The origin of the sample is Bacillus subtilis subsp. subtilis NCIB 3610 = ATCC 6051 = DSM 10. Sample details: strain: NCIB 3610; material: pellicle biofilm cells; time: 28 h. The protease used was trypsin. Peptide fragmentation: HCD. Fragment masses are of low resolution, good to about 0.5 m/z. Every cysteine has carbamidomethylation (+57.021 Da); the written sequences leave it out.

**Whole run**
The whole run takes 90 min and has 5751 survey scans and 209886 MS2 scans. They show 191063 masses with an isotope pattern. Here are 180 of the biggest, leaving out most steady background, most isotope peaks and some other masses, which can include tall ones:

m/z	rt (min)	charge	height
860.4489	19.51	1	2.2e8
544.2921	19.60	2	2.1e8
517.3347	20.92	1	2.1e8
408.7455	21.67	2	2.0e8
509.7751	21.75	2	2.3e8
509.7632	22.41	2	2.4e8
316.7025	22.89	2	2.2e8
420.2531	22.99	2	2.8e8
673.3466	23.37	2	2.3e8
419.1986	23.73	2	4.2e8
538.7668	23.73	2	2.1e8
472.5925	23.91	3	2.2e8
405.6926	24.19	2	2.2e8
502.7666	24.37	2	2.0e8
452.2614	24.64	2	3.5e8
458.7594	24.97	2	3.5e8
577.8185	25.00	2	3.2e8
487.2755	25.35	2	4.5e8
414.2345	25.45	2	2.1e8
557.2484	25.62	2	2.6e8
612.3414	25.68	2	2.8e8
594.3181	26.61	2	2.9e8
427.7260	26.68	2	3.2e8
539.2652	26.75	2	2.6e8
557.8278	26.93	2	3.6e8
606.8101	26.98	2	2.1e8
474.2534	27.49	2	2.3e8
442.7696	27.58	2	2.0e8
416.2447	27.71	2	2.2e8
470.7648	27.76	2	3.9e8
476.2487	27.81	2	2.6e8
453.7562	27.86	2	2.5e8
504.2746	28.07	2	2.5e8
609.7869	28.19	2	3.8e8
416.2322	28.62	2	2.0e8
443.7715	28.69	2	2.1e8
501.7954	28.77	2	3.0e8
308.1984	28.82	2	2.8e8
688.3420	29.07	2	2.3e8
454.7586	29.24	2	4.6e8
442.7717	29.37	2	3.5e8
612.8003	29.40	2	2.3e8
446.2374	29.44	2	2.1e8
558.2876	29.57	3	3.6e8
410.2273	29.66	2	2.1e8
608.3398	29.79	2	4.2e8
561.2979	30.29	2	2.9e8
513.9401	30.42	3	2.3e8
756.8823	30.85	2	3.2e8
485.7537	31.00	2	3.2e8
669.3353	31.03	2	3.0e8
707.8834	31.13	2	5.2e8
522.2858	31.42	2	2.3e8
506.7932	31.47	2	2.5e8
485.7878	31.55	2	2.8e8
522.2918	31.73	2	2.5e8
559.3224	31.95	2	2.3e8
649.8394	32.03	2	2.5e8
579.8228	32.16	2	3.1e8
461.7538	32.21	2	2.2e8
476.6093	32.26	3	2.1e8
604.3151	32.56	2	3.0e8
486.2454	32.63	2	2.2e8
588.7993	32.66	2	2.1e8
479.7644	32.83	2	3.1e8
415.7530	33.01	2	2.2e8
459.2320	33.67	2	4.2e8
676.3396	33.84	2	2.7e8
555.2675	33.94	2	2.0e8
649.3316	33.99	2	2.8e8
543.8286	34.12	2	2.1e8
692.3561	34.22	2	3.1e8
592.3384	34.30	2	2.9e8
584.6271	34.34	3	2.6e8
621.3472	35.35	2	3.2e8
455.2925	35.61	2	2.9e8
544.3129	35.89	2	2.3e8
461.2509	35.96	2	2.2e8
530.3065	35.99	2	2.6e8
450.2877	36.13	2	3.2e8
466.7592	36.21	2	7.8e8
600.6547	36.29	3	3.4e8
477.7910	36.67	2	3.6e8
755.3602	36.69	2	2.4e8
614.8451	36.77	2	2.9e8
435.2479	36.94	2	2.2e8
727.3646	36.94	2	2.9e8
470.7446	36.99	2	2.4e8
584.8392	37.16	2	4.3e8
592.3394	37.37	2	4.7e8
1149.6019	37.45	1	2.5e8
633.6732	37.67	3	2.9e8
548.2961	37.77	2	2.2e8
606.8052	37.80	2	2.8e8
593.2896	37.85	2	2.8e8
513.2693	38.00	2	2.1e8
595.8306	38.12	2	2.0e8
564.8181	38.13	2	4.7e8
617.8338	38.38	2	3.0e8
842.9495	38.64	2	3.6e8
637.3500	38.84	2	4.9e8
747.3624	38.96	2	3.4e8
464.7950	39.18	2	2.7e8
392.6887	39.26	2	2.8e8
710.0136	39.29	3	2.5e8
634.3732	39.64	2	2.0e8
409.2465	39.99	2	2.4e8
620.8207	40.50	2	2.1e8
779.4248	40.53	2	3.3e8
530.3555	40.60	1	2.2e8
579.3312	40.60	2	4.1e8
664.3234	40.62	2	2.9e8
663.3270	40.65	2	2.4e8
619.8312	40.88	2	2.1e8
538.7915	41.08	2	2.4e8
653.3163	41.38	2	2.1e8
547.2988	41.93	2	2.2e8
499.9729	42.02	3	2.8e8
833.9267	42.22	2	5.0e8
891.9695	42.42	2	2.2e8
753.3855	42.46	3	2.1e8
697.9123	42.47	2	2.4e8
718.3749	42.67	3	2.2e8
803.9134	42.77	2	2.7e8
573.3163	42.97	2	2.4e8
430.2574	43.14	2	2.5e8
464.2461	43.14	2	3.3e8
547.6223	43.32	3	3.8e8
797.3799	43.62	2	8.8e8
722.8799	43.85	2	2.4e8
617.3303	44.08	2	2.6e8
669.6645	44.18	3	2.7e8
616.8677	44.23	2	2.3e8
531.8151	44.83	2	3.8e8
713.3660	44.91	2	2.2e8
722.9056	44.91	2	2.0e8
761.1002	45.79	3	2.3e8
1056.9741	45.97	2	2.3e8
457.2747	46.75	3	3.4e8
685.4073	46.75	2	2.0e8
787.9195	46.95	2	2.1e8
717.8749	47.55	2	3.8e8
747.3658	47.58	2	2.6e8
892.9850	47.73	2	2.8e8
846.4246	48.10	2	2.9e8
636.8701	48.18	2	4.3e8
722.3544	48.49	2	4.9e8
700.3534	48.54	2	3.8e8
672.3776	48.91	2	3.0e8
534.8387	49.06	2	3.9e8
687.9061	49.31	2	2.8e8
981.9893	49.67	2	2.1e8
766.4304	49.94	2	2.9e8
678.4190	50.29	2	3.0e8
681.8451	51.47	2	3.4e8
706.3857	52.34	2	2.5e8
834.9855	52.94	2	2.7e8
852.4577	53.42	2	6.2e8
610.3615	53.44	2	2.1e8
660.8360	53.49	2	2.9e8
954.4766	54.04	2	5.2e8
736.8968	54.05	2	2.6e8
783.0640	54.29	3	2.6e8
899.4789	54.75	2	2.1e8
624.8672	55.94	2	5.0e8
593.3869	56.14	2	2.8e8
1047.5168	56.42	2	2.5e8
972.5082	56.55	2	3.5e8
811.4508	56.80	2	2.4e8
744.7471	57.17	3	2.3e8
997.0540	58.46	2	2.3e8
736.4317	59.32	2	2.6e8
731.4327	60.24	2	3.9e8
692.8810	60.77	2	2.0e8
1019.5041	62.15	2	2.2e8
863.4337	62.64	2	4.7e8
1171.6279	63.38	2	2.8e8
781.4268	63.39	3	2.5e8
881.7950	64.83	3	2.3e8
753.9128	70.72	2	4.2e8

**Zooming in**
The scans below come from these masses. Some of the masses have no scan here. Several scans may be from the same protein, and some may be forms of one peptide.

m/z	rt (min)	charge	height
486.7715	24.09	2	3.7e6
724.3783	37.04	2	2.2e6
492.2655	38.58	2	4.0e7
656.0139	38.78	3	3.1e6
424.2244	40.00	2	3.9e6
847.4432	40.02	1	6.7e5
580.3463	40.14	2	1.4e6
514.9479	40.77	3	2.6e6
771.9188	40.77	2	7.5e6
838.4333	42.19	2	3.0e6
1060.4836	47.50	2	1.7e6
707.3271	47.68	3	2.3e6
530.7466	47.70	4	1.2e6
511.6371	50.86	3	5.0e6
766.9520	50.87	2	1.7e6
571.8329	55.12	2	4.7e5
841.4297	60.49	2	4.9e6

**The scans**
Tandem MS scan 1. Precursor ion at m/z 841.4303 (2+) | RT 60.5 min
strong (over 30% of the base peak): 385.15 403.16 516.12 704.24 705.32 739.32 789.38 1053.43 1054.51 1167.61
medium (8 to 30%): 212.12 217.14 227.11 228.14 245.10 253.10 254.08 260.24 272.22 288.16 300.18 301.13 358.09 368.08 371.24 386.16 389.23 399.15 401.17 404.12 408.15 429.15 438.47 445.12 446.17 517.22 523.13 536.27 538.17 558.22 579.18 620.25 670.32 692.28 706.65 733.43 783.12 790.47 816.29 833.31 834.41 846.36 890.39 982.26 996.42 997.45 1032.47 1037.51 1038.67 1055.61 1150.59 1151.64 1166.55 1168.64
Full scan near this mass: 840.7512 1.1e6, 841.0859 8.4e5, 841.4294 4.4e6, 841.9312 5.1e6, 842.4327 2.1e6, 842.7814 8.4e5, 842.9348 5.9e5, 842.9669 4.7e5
Proposed peptide: DTWLLGYEPAFELK - firm, 99%
Source protein: Uncharacterized HTH-type transcriptional regulator YkuM (ykuM, O34827)
Identified fragments:
217.14: b2
260.24: y2
371.24: y3-H2O
385.15: b3-H2O
386.16: b3-H2O M+1
389.23: y3
403.16: b3
404.12: b3 M+1
516.12: b4
536.27: y4
704.24: y6
733.43: y12++
816.29: y7-NH3
833.31: y7
996.42: y8
1053.43: y9
1166.55: y10

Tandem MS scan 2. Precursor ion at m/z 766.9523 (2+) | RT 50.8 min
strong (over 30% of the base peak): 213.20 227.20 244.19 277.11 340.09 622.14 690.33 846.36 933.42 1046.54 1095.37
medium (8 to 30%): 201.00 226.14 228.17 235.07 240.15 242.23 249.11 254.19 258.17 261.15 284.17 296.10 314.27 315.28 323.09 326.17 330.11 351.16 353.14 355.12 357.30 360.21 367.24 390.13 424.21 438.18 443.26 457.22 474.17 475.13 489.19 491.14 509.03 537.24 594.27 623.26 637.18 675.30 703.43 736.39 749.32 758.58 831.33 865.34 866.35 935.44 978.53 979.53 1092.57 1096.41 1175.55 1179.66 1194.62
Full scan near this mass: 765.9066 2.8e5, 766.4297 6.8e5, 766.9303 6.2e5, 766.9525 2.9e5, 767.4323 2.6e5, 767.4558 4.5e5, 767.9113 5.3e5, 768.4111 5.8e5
Proposed peptide: LAVASIIGQHWLPK - firm, 99%
Source protein: Uncharacterized HTH-type transcriptional regulator YkuM (ykuM, O34827)
Identified fragments:
226.14: y2-H2O
244.19: y2
284.17: b3
355.12: b4
357.30: y3
424.21: b5-H2O
537.24: b6-H2O
865.34: y7
978.53: y8

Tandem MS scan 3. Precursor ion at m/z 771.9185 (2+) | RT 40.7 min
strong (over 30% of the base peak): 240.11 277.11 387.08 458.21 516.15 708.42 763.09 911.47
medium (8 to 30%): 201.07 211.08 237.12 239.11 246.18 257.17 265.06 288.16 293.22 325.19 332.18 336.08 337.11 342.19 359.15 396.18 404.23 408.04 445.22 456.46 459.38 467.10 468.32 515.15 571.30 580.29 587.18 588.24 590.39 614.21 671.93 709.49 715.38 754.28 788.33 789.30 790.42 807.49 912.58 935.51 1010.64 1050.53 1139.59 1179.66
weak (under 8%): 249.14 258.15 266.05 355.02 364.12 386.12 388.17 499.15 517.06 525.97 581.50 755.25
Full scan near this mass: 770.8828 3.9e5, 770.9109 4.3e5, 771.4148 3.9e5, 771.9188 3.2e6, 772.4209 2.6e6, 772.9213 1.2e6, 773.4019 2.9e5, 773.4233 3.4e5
Proposed peptide: SLYEDQVHIGIIR - firm, 99%
Source protein: Uncharacterized HTH-type transcriptional regulator YkuM (ykuM, O34827)
Identified fragments:
201.07: b2
288.16: y2
336.08: a3
355.02: y6++
364.12: b3
404.23: y7++
458.21: y4
459.38: y4 M+1
525.97: y9++
571.30: y5
580.29: a5
590.39: y10++
671.93: y11++
708.42: y6
709.49: y6 M+1
763.09: prec-H2O++
807.49: y7
935.51: y8
1050.53: y9
1179.66: y10

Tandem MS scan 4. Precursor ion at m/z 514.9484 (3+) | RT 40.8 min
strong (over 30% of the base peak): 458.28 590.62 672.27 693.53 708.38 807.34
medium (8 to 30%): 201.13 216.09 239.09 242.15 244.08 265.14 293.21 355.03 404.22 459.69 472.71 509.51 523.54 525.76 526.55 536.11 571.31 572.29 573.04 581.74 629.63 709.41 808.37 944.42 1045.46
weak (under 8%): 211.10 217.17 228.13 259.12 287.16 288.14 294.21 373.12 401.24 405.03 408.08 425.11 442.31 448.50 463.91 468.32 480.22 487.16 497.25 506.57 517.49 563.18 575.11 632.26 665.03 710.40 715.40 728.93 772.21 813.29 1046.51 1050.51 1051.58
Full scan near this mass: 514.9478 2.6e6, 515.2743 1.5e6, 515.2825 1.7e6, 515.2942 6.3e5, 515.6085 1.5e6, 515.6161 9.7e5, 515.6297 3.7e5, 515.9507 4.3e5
Same neutral mass as scan 3, in a different charge state and at about the same time. The peaks in common include scan 3's y6, y6++, y7, y7++, y9, y9++, y10++ and y11++.
Proposed peptide: SLYEDQVHIGIIR - firm, 99%
Source protein: Uncharacterized HTH-type transcriptional regulator YkuM (ykuM, O34827)
Identified fragments:
201.13: b2 or y3++
288.14: y2
355.03: y6++
401.24: y3
404.22: y7++
458.28: y4
468.32: y8++
525.76: y9++
571.31: y5
572.29: y5 M+1
581.74: y10-NH3++ or y10-H2O++
590.62: y10++
672.27: y11++
708.38: y6
709.41: y6 M+1
807.34: y7
808.37: y7 M+1
1050.51: y9

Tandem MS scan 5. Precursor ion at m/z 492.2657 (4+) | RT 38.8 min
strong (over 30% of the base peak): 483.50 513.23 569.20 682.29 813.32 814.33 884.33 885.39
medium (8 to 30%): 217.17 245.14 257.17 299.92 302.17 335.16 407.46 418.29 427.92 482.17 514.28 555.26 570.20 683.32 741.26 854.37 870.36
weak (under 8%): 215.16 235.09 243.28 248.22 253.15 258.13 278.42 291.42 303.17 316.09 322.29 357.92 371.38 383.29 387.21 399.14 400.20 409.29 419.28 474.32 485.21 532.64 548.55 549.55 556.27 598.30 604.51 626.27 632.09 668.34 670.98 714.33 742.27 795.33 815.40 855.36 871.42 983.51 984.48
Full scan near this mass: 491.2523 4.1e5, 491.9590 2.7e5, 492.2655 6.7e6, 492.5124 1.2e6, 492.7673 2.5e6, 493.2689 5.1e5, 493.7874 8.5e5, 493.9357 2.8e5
Proposed peptide: IRENIDELEGEIHGTLK - good, 90%
Source protein: Uncharacterized HTH-type transcriptional regulator YkuM (ykuM, O34827)
Identified fragments:
253.15: b2-NH3
257.17: b4++
335.16: y6++
399.14: b3
418.29: y4
419.28: y4 M+1
427.92: y8++
513.23: b4
514.28: b4 M+1
555.26: y5
556.27: y5 M+1
626.27: b5
668.34: y6
670.98: y12++
741.26: b6
854.37: y8
855.36: y8 M+1
870.36: b7
871.42: b7 M+1

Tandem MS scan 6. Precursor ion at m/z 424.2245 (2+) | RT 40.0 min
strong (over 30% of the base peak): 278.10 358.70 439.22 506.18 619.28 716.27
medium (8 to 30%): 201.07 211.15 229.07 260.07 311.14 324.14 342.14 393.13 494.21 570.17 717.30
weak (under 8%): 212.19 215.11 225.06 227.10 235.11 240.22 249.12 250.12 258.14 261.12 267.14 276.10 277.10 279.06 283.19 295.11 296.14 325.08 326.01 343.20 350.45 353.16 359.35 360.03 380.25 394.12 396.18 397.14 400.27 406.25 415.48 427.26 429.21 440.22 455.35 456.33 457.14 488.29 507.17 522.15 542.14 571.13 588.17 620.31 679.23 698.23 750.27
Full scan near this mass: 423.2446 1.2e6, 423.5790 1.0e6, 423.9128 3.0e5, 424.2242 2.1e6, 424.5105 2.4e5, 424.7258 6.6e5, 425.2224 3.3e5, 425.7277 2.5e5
Proposed peptide: MPLLDMK - firm, 99%
Source protein: Uncharacterized HTH-type transcriptional regulator YkuM (ykuM, O34827)
Identified fragments:
201.07: a2
211.15: b2-H2O
229.07: b2
260.07: y2-H2O
278.10: y2
324.14: b3-H2O
342.14: b3
358.70: y6++
393.13: y3
394.12: y3 M+1
488.29: y4-H2O
506.18: y4
507.17: y4 M+1
570.17: b5
571.13: b5 M+1
619.28: y5
620.31: y5 M+1
716.27: y6
717.30: y6 M+1

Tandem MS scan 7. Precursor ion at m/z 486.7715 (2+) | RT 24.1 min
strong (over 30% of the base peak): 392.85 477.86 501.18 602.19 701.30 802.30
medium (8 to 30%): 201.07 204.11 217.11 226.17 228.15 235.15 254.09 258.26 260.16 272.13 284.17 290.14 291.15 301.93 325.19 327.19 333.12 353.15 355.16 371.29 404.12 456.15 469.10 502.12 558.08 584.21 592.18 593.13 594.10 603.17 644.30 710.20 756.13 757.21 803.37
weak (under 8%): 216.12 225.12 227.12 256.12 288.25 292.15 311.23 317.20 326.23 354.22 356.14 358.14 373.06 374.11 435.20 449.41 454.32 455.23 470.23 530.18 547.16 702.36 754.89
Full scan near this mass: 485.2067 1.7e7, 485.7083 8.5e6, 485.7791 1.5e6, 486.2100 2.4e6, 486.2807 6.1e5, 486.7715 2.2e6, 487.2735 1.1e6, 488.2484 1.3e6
Proposed peptide: GLTVTPAGEK - good, 95%
Source protein: Uncharacterized HTH-type transcriptional regulator YkuM (ykuM, O34827)
Identified fragments:
254.09: b3-H2O
272.13: b3
333.12: y3
353.15: b4-H2O
371.29: b4
392.85: y8-H2O++
404.12: y4
454.32: b5-H2O
477.86: prec-H2O++
501.18: y5
502.12: y5 M+1
584.21: y6-H2O
602.19: y6
603.17: y6 M+1
701.30: y7
702.36: y7 M+1
802.30: y8
803.37: y8 M+1

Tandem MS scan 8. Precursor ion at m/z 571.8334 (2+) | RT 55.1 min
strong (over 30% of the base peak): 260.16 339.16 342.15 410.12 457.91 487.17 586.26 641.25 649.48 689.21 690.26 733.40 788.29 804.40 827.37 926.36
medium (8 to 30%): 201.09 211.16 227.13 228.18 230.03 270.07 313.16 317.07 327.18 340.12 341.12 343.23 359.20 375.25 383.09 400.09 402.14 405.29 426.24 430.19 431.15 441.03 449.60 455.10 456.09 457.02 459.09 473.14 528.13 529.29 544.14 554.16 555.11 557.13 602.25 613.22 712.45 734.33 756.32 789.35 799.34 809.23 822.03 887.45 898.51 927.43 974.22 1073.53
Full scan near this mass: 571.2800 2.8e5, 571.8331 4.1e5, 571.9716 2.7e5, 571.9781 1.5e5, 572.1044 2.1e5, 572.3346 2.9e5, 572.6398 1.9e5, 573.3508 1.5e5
Proposed peptide: (pyro)-QVQAFVQVIK - firm, 99%
Source protein: Uncharacterized HTH-type transcriptional regulator YkuM (ykuM, O34827)
Identified fragments:
211.16: b2
260.16: y2
339.16: b3
342.15: y3-NH3
359.20: y3
410.12: b4
487.17: y4
557.13: b5
586.26: y5
733.40: y6
734.33: y6 M+1
756.32: a7
804.40: y7

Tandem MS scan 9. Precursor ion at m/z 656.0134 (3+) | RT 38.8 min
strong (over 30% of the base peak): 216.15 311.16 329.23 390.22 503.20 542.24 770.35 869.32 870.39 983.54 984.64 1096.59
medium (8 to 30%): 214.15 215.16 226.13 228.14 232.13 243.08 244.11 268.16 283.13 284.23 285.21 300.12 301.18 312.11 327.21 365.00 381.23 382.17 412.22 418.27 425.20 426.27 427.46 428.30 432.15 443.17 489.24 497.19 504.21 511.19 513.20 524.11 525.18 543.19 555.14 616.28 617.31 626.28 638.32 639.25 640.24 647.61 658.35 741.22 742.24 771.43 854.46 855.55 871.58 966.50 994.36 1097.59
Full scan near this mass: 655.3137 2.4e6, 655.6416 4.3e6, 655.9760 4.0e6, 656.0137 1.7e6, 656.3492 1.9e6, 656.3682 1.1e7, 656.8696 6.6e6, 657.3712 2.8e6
Same neutral mass as scan 5, at another charge and at about the same time. Recurring here: scan 5's b4, b5, b7, y4 and y8.
Proposed peptide: IRENIDELEGEIHGTLK - firm, 99%
Source protein: Uncharacterized HTH-type transcriptional regulator YkuM (ykuM, O34827)
Identified fragments:
381.23: b3-H2O
382.17: b3-NH3
418.27: y4
513.20: b4
626.28: b5
854.46: y8
855.55: y8 M+1
870.39: b7
871.58: b7 M+1
966.50: y9-NH3 or b8-NH3
983.54: y9 or b8
1096.59: y10
1097.59: y10 M+1

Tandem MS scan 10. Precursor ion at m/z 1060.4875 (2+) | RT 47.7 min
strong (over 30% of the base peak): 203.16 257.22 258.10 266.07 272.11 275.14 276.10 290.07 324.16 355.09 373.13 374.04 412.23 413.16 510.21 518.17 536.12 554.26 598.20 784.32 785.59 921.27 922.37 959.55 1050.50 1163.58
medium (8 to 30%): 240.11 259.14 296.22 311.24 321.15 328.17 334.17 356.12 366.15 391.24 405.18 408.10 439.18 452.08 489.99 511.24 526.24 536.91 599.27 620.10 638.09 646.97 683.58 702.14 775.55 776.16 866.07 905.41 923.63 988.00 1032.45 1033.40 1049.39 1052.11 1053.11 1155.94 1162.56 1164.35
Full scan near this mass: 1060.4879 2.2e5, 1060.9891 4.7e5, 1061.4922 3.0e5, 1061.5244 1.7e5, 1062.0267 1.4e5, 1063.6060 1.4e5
Proposed peptide: SDSTYFQEIQHWWHQK - firm, 99%
Source protein: Uncharacterized HTH-type transcriptional regulator YkuM (ykuM, O34827)
Identified fragments:
203.16: b2
257.22: y2-H2O
272.11: b3-H2O
275.14: y2
290.07: b3
373.13: b4-H2O
374.04: b4-H2O M+1
391.24: b4
412.23: y3
413.16: y3 M+1
526.24: a5
536.12: b5-H2O
554.26: b5
598.20: y4
599.27: y4 M+1
784.32: y5
921.27: y6
959.55: y14++
1032.45: y7-NH3
1049.39: y7
1162.56: y8

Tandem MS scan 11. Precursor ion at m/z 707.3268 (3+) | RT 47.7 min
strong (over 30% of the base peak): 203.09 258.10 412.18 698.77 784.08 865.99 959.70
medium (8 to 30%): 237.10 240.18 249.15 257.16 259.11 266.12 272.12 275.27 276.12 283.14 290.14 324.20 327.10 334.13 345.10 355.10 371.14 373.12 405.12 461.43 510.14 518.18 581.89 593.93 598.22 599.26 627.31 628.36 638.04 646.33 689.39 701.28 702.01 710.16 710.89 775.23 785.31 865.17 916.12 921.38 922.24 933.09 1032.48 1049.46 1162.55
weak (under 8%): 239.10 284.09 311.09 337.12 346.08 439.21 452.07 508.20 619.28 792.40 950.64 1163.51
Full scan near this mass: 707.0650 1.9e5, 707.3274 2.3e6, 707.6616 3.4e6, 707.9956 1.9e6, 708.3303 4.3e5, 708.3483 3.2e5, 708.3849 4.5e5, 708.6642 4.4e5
The same neutral mass as scan 10, in a different charge state and at about the same time. Shared peaks include scan 10's b3, y2, y3, y4, y6, y7, y8 and y14++.
Proposed peptide: SDSTYFQEIQHWWHQK - firm, 99%
Source protein: Uncharacterized HTH-type transcriptional regulator YkuM (ykuM, O34827)
Identified fragments:
203.09: b2
257.16: y2-H2O
258.10: y2-NH3
272.12: b3-H2O
275.27: y2
290.14: b3
373.12: b4-H2O
412.18: y3
461.43: y6++
581.89: y8++
598.22: y4
599.26: y4 M+1
646.33: y9++
701.28: b6
710.16: y10++
784.08: y11++
916.12: y13++
921.38: y6
922.24: y6 M+1
950.64: y14-H2O++
959.70: y14++
1032.48: y7-NH3
1049.46: y7
1162.55: y8
1163.51: y8 M+1

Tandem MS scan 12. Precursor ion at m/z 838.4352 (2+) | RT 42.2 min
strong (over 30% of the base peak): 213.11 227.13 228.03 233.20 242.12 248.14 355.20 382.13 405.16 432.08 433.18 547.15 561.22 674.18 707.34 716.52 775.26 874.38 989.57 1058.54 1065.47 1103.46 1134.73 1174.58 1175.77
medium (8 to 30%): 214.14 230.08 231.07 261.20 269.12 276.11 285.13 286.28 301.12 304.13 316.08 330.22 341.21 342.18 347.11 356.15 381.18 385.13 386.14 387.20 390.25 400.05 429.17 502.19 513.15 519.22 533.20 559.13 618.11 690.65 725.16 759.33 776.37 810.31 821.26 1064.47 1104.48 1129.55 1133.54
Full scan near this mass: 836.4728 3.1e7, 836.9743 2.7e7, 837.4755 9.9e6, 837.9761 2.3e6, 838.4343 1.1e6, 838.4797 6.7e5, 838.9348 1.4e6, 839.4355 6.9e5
Proposed peptide: IIQFANDVTLEQER - firm, 99%
Source protein: Uncharacterized HTH-type transcriptional regulator YkuM (ykuM, O34827)
Identified fragments:
227.13: b2
304.13: y2
355.20: b3
356.15: b3 M+1
432.08: y3
502.19: b4
561.22: y4
674.18: y5
775.26: y6
776.37: y6 M+1
874.38: y7
989.57: y8
1103.46: y9
1104.48: y9 M+1
1174.58: y10
1175.77: y10 M+1

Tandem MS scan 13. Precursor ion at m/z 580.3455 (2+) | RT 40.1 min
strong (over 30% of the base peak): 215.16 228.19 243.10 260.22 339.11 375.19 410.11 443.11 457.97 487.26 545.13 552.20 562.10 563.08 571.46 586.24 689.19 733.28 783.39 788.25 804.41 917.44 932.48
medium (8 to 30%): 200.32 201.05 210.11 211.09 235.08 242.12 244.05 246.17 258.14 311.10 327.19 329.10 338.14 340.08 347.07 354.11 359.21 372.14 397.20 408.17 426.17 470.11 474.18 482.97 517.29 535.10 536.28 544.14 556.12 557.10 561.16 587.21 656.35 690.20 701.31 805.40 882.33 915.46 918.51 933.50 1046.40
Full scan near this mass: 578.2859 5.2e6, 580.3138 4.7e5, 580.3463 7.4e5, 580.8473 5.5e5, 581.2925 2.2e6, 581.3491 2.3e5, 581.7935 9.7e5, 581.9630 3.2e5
Against scan 8, this peptide measures about 17.02 Da heavier. Recurring here: scan 8's y2, y3, y4, y5, y6 and y7. Shifted by that mass: scan 8's b2 to 228.19.
Proposed peptide: QVQAFVQVIK - firm, 99%
Source protein: Uncharacterized HTH-type transcriptional regulator YkuM (ykuM, O34827)
Identified fragments:
210.11: b2-H2O
228.19: b2
242.12: y2-H2O
260.22: y2
338.14: b3-H2O
339.11: b3-NH3
359.21: y3
410.11: b4-NH3
487.26: y4
556.12: b5-H2O
557.10: b5-NH3
571.46: prec-H2O++
586.24: y5
587.21: y5 M+1
656.35: b6-NH3
733.28: y6
783.39: b7-H2O
804.41: y7
805.40: y7 M+1
882.33: b8-H2O
915.46: y8-NH3
932.48: y8
933.50: y8 M+1

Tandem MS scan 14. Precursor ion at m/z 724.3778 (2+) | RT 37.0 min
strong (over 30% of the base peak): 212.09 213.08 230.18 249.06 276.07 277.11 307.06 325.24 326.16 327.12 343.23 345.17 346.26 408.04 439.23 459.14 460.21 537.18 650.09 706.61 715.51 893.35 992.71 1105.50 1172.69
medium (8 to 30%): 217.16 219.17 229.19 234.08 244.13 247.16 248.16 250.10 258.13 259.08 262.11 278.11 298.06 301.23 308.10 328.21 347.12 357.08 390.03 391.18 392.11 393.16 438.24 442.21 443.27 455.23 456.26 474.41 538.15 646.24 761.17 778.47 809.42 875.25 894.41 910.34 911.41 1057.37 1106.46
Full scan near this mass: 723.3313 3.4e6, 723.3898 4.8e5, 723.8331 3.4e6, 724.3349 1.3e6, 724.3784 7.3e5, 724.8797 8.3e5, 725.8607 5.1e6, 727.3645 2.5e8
Proposed peptide: QTILVDQIETCK - firm, 99%
Source protein: Uncharacterized HTH-type transcriptional regulator YkuM (ykuM, O34827)
Identified fragments:
212.09: b2-H2O
230.18: b2
307.06: y2
325.24: b3-H2O
343.23: b3
390.03: y6++ or y3-H2O
408.04: y3
438.24: b4-H2O
439.23: b4-NH3
456.26: b4
537.18: y4
650.09: y5
715.51: prec-H2O++
778.47: y6
875.25: y7-H2O
893.35: y7
992.71: y8
1105.50: y9
1106.46: y9 M+1

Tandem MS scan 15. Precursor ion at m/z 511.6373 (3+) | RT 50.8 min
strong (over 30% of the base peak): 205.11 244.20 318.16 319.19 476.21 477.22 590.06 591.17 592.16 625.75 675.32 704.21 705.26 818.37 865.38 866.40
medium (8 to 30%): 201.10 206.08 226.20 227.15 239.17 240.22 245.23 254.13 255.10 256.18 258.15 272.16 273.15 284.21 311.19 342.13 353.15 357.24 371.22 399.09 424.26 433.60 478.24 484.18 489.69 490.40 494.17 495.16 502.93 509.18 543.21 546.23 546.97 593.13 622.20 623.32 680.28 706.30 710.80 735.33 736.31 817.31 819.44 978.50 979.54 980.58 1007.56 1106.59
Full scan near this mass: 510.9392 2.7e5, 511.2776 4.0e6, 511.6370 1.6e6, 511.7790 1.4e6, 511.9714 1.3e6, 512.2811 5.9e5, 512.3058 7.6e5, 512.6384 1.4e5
The same neutral mass as scan 2, at another charge and at about the same time. The peaks in common include that scan's b3, y2, y3, y7 and y8.
Proposed peptide: LAVASIIGQHWLPK - firm, 99%
Source protein: Uncharacterized HTH-type transcriptional regulator YkuM (ykuM, O34827)
Identified fragments:
226.20: y2-H2O
227.15: y2-NH3
244.20: y2
272.16: y4++
284.21: b3
357.24: y3
433.60: y7++
489.69: y8++
543.21: y4
546.23: y9++
590.06: y10++
625.75: y11++
675.32: y12++
680.28: y5
710.80: y13++
865.38: y7
978.50: y8

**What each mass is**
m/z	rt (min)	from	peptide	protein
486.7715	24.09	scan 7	GLTVTPAGEK	ykuM
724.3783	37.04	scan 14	QTILVDQIETCK	ykuM
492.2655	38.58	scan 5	IRENIDELEGEIHGTLK	ykuM
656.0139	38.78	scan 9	IRENIDELEGEIHGTLK	ykuM
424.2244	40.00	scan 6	MPLLDMK	ykuM
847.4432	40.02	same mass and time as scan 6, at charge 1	MPLLDMK	ykuM
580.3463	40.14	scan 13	QVQAFVQVIK	ykuM
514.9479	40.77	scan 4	SLYEDQVHIGIIR	ykuM
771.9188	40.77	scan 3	SLYEDQVHIGIIR	ykuM
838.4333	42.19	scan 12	IIQFANDVTLEQER	ykuM
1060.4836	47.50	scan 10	SDSTYFQEIQHWWHQK	ykuM
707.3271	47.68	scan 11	SDSTYFQEIQHWWHQK	ykuM
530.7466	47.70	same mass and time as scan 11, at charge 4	SDSTYFQEIQHWWHQK	ykuM
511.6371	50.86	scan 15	LAVASIIGQHWLPK	ykuM
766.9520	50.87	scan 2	LAVASIIGQHWLPK	ykuM
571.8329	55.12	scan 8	(pyro)-QVQAFVQVIK	ykuM
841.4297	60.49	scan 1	DTWLLGYEPAFELK	ykuM

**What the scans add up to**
- Scans 1, 2, 3, 4, 5, 6, 7, 8, 9, 10, 11, 12, 13, 14 and 15: 10 peptides of Uncharacterized HTH-type transcriptional regulator YkuM (ykuM, O34827). These scans cover residues 54-108, 135-147, 189-204, 211-222, 248-254 and 261-284 of its 293 residues.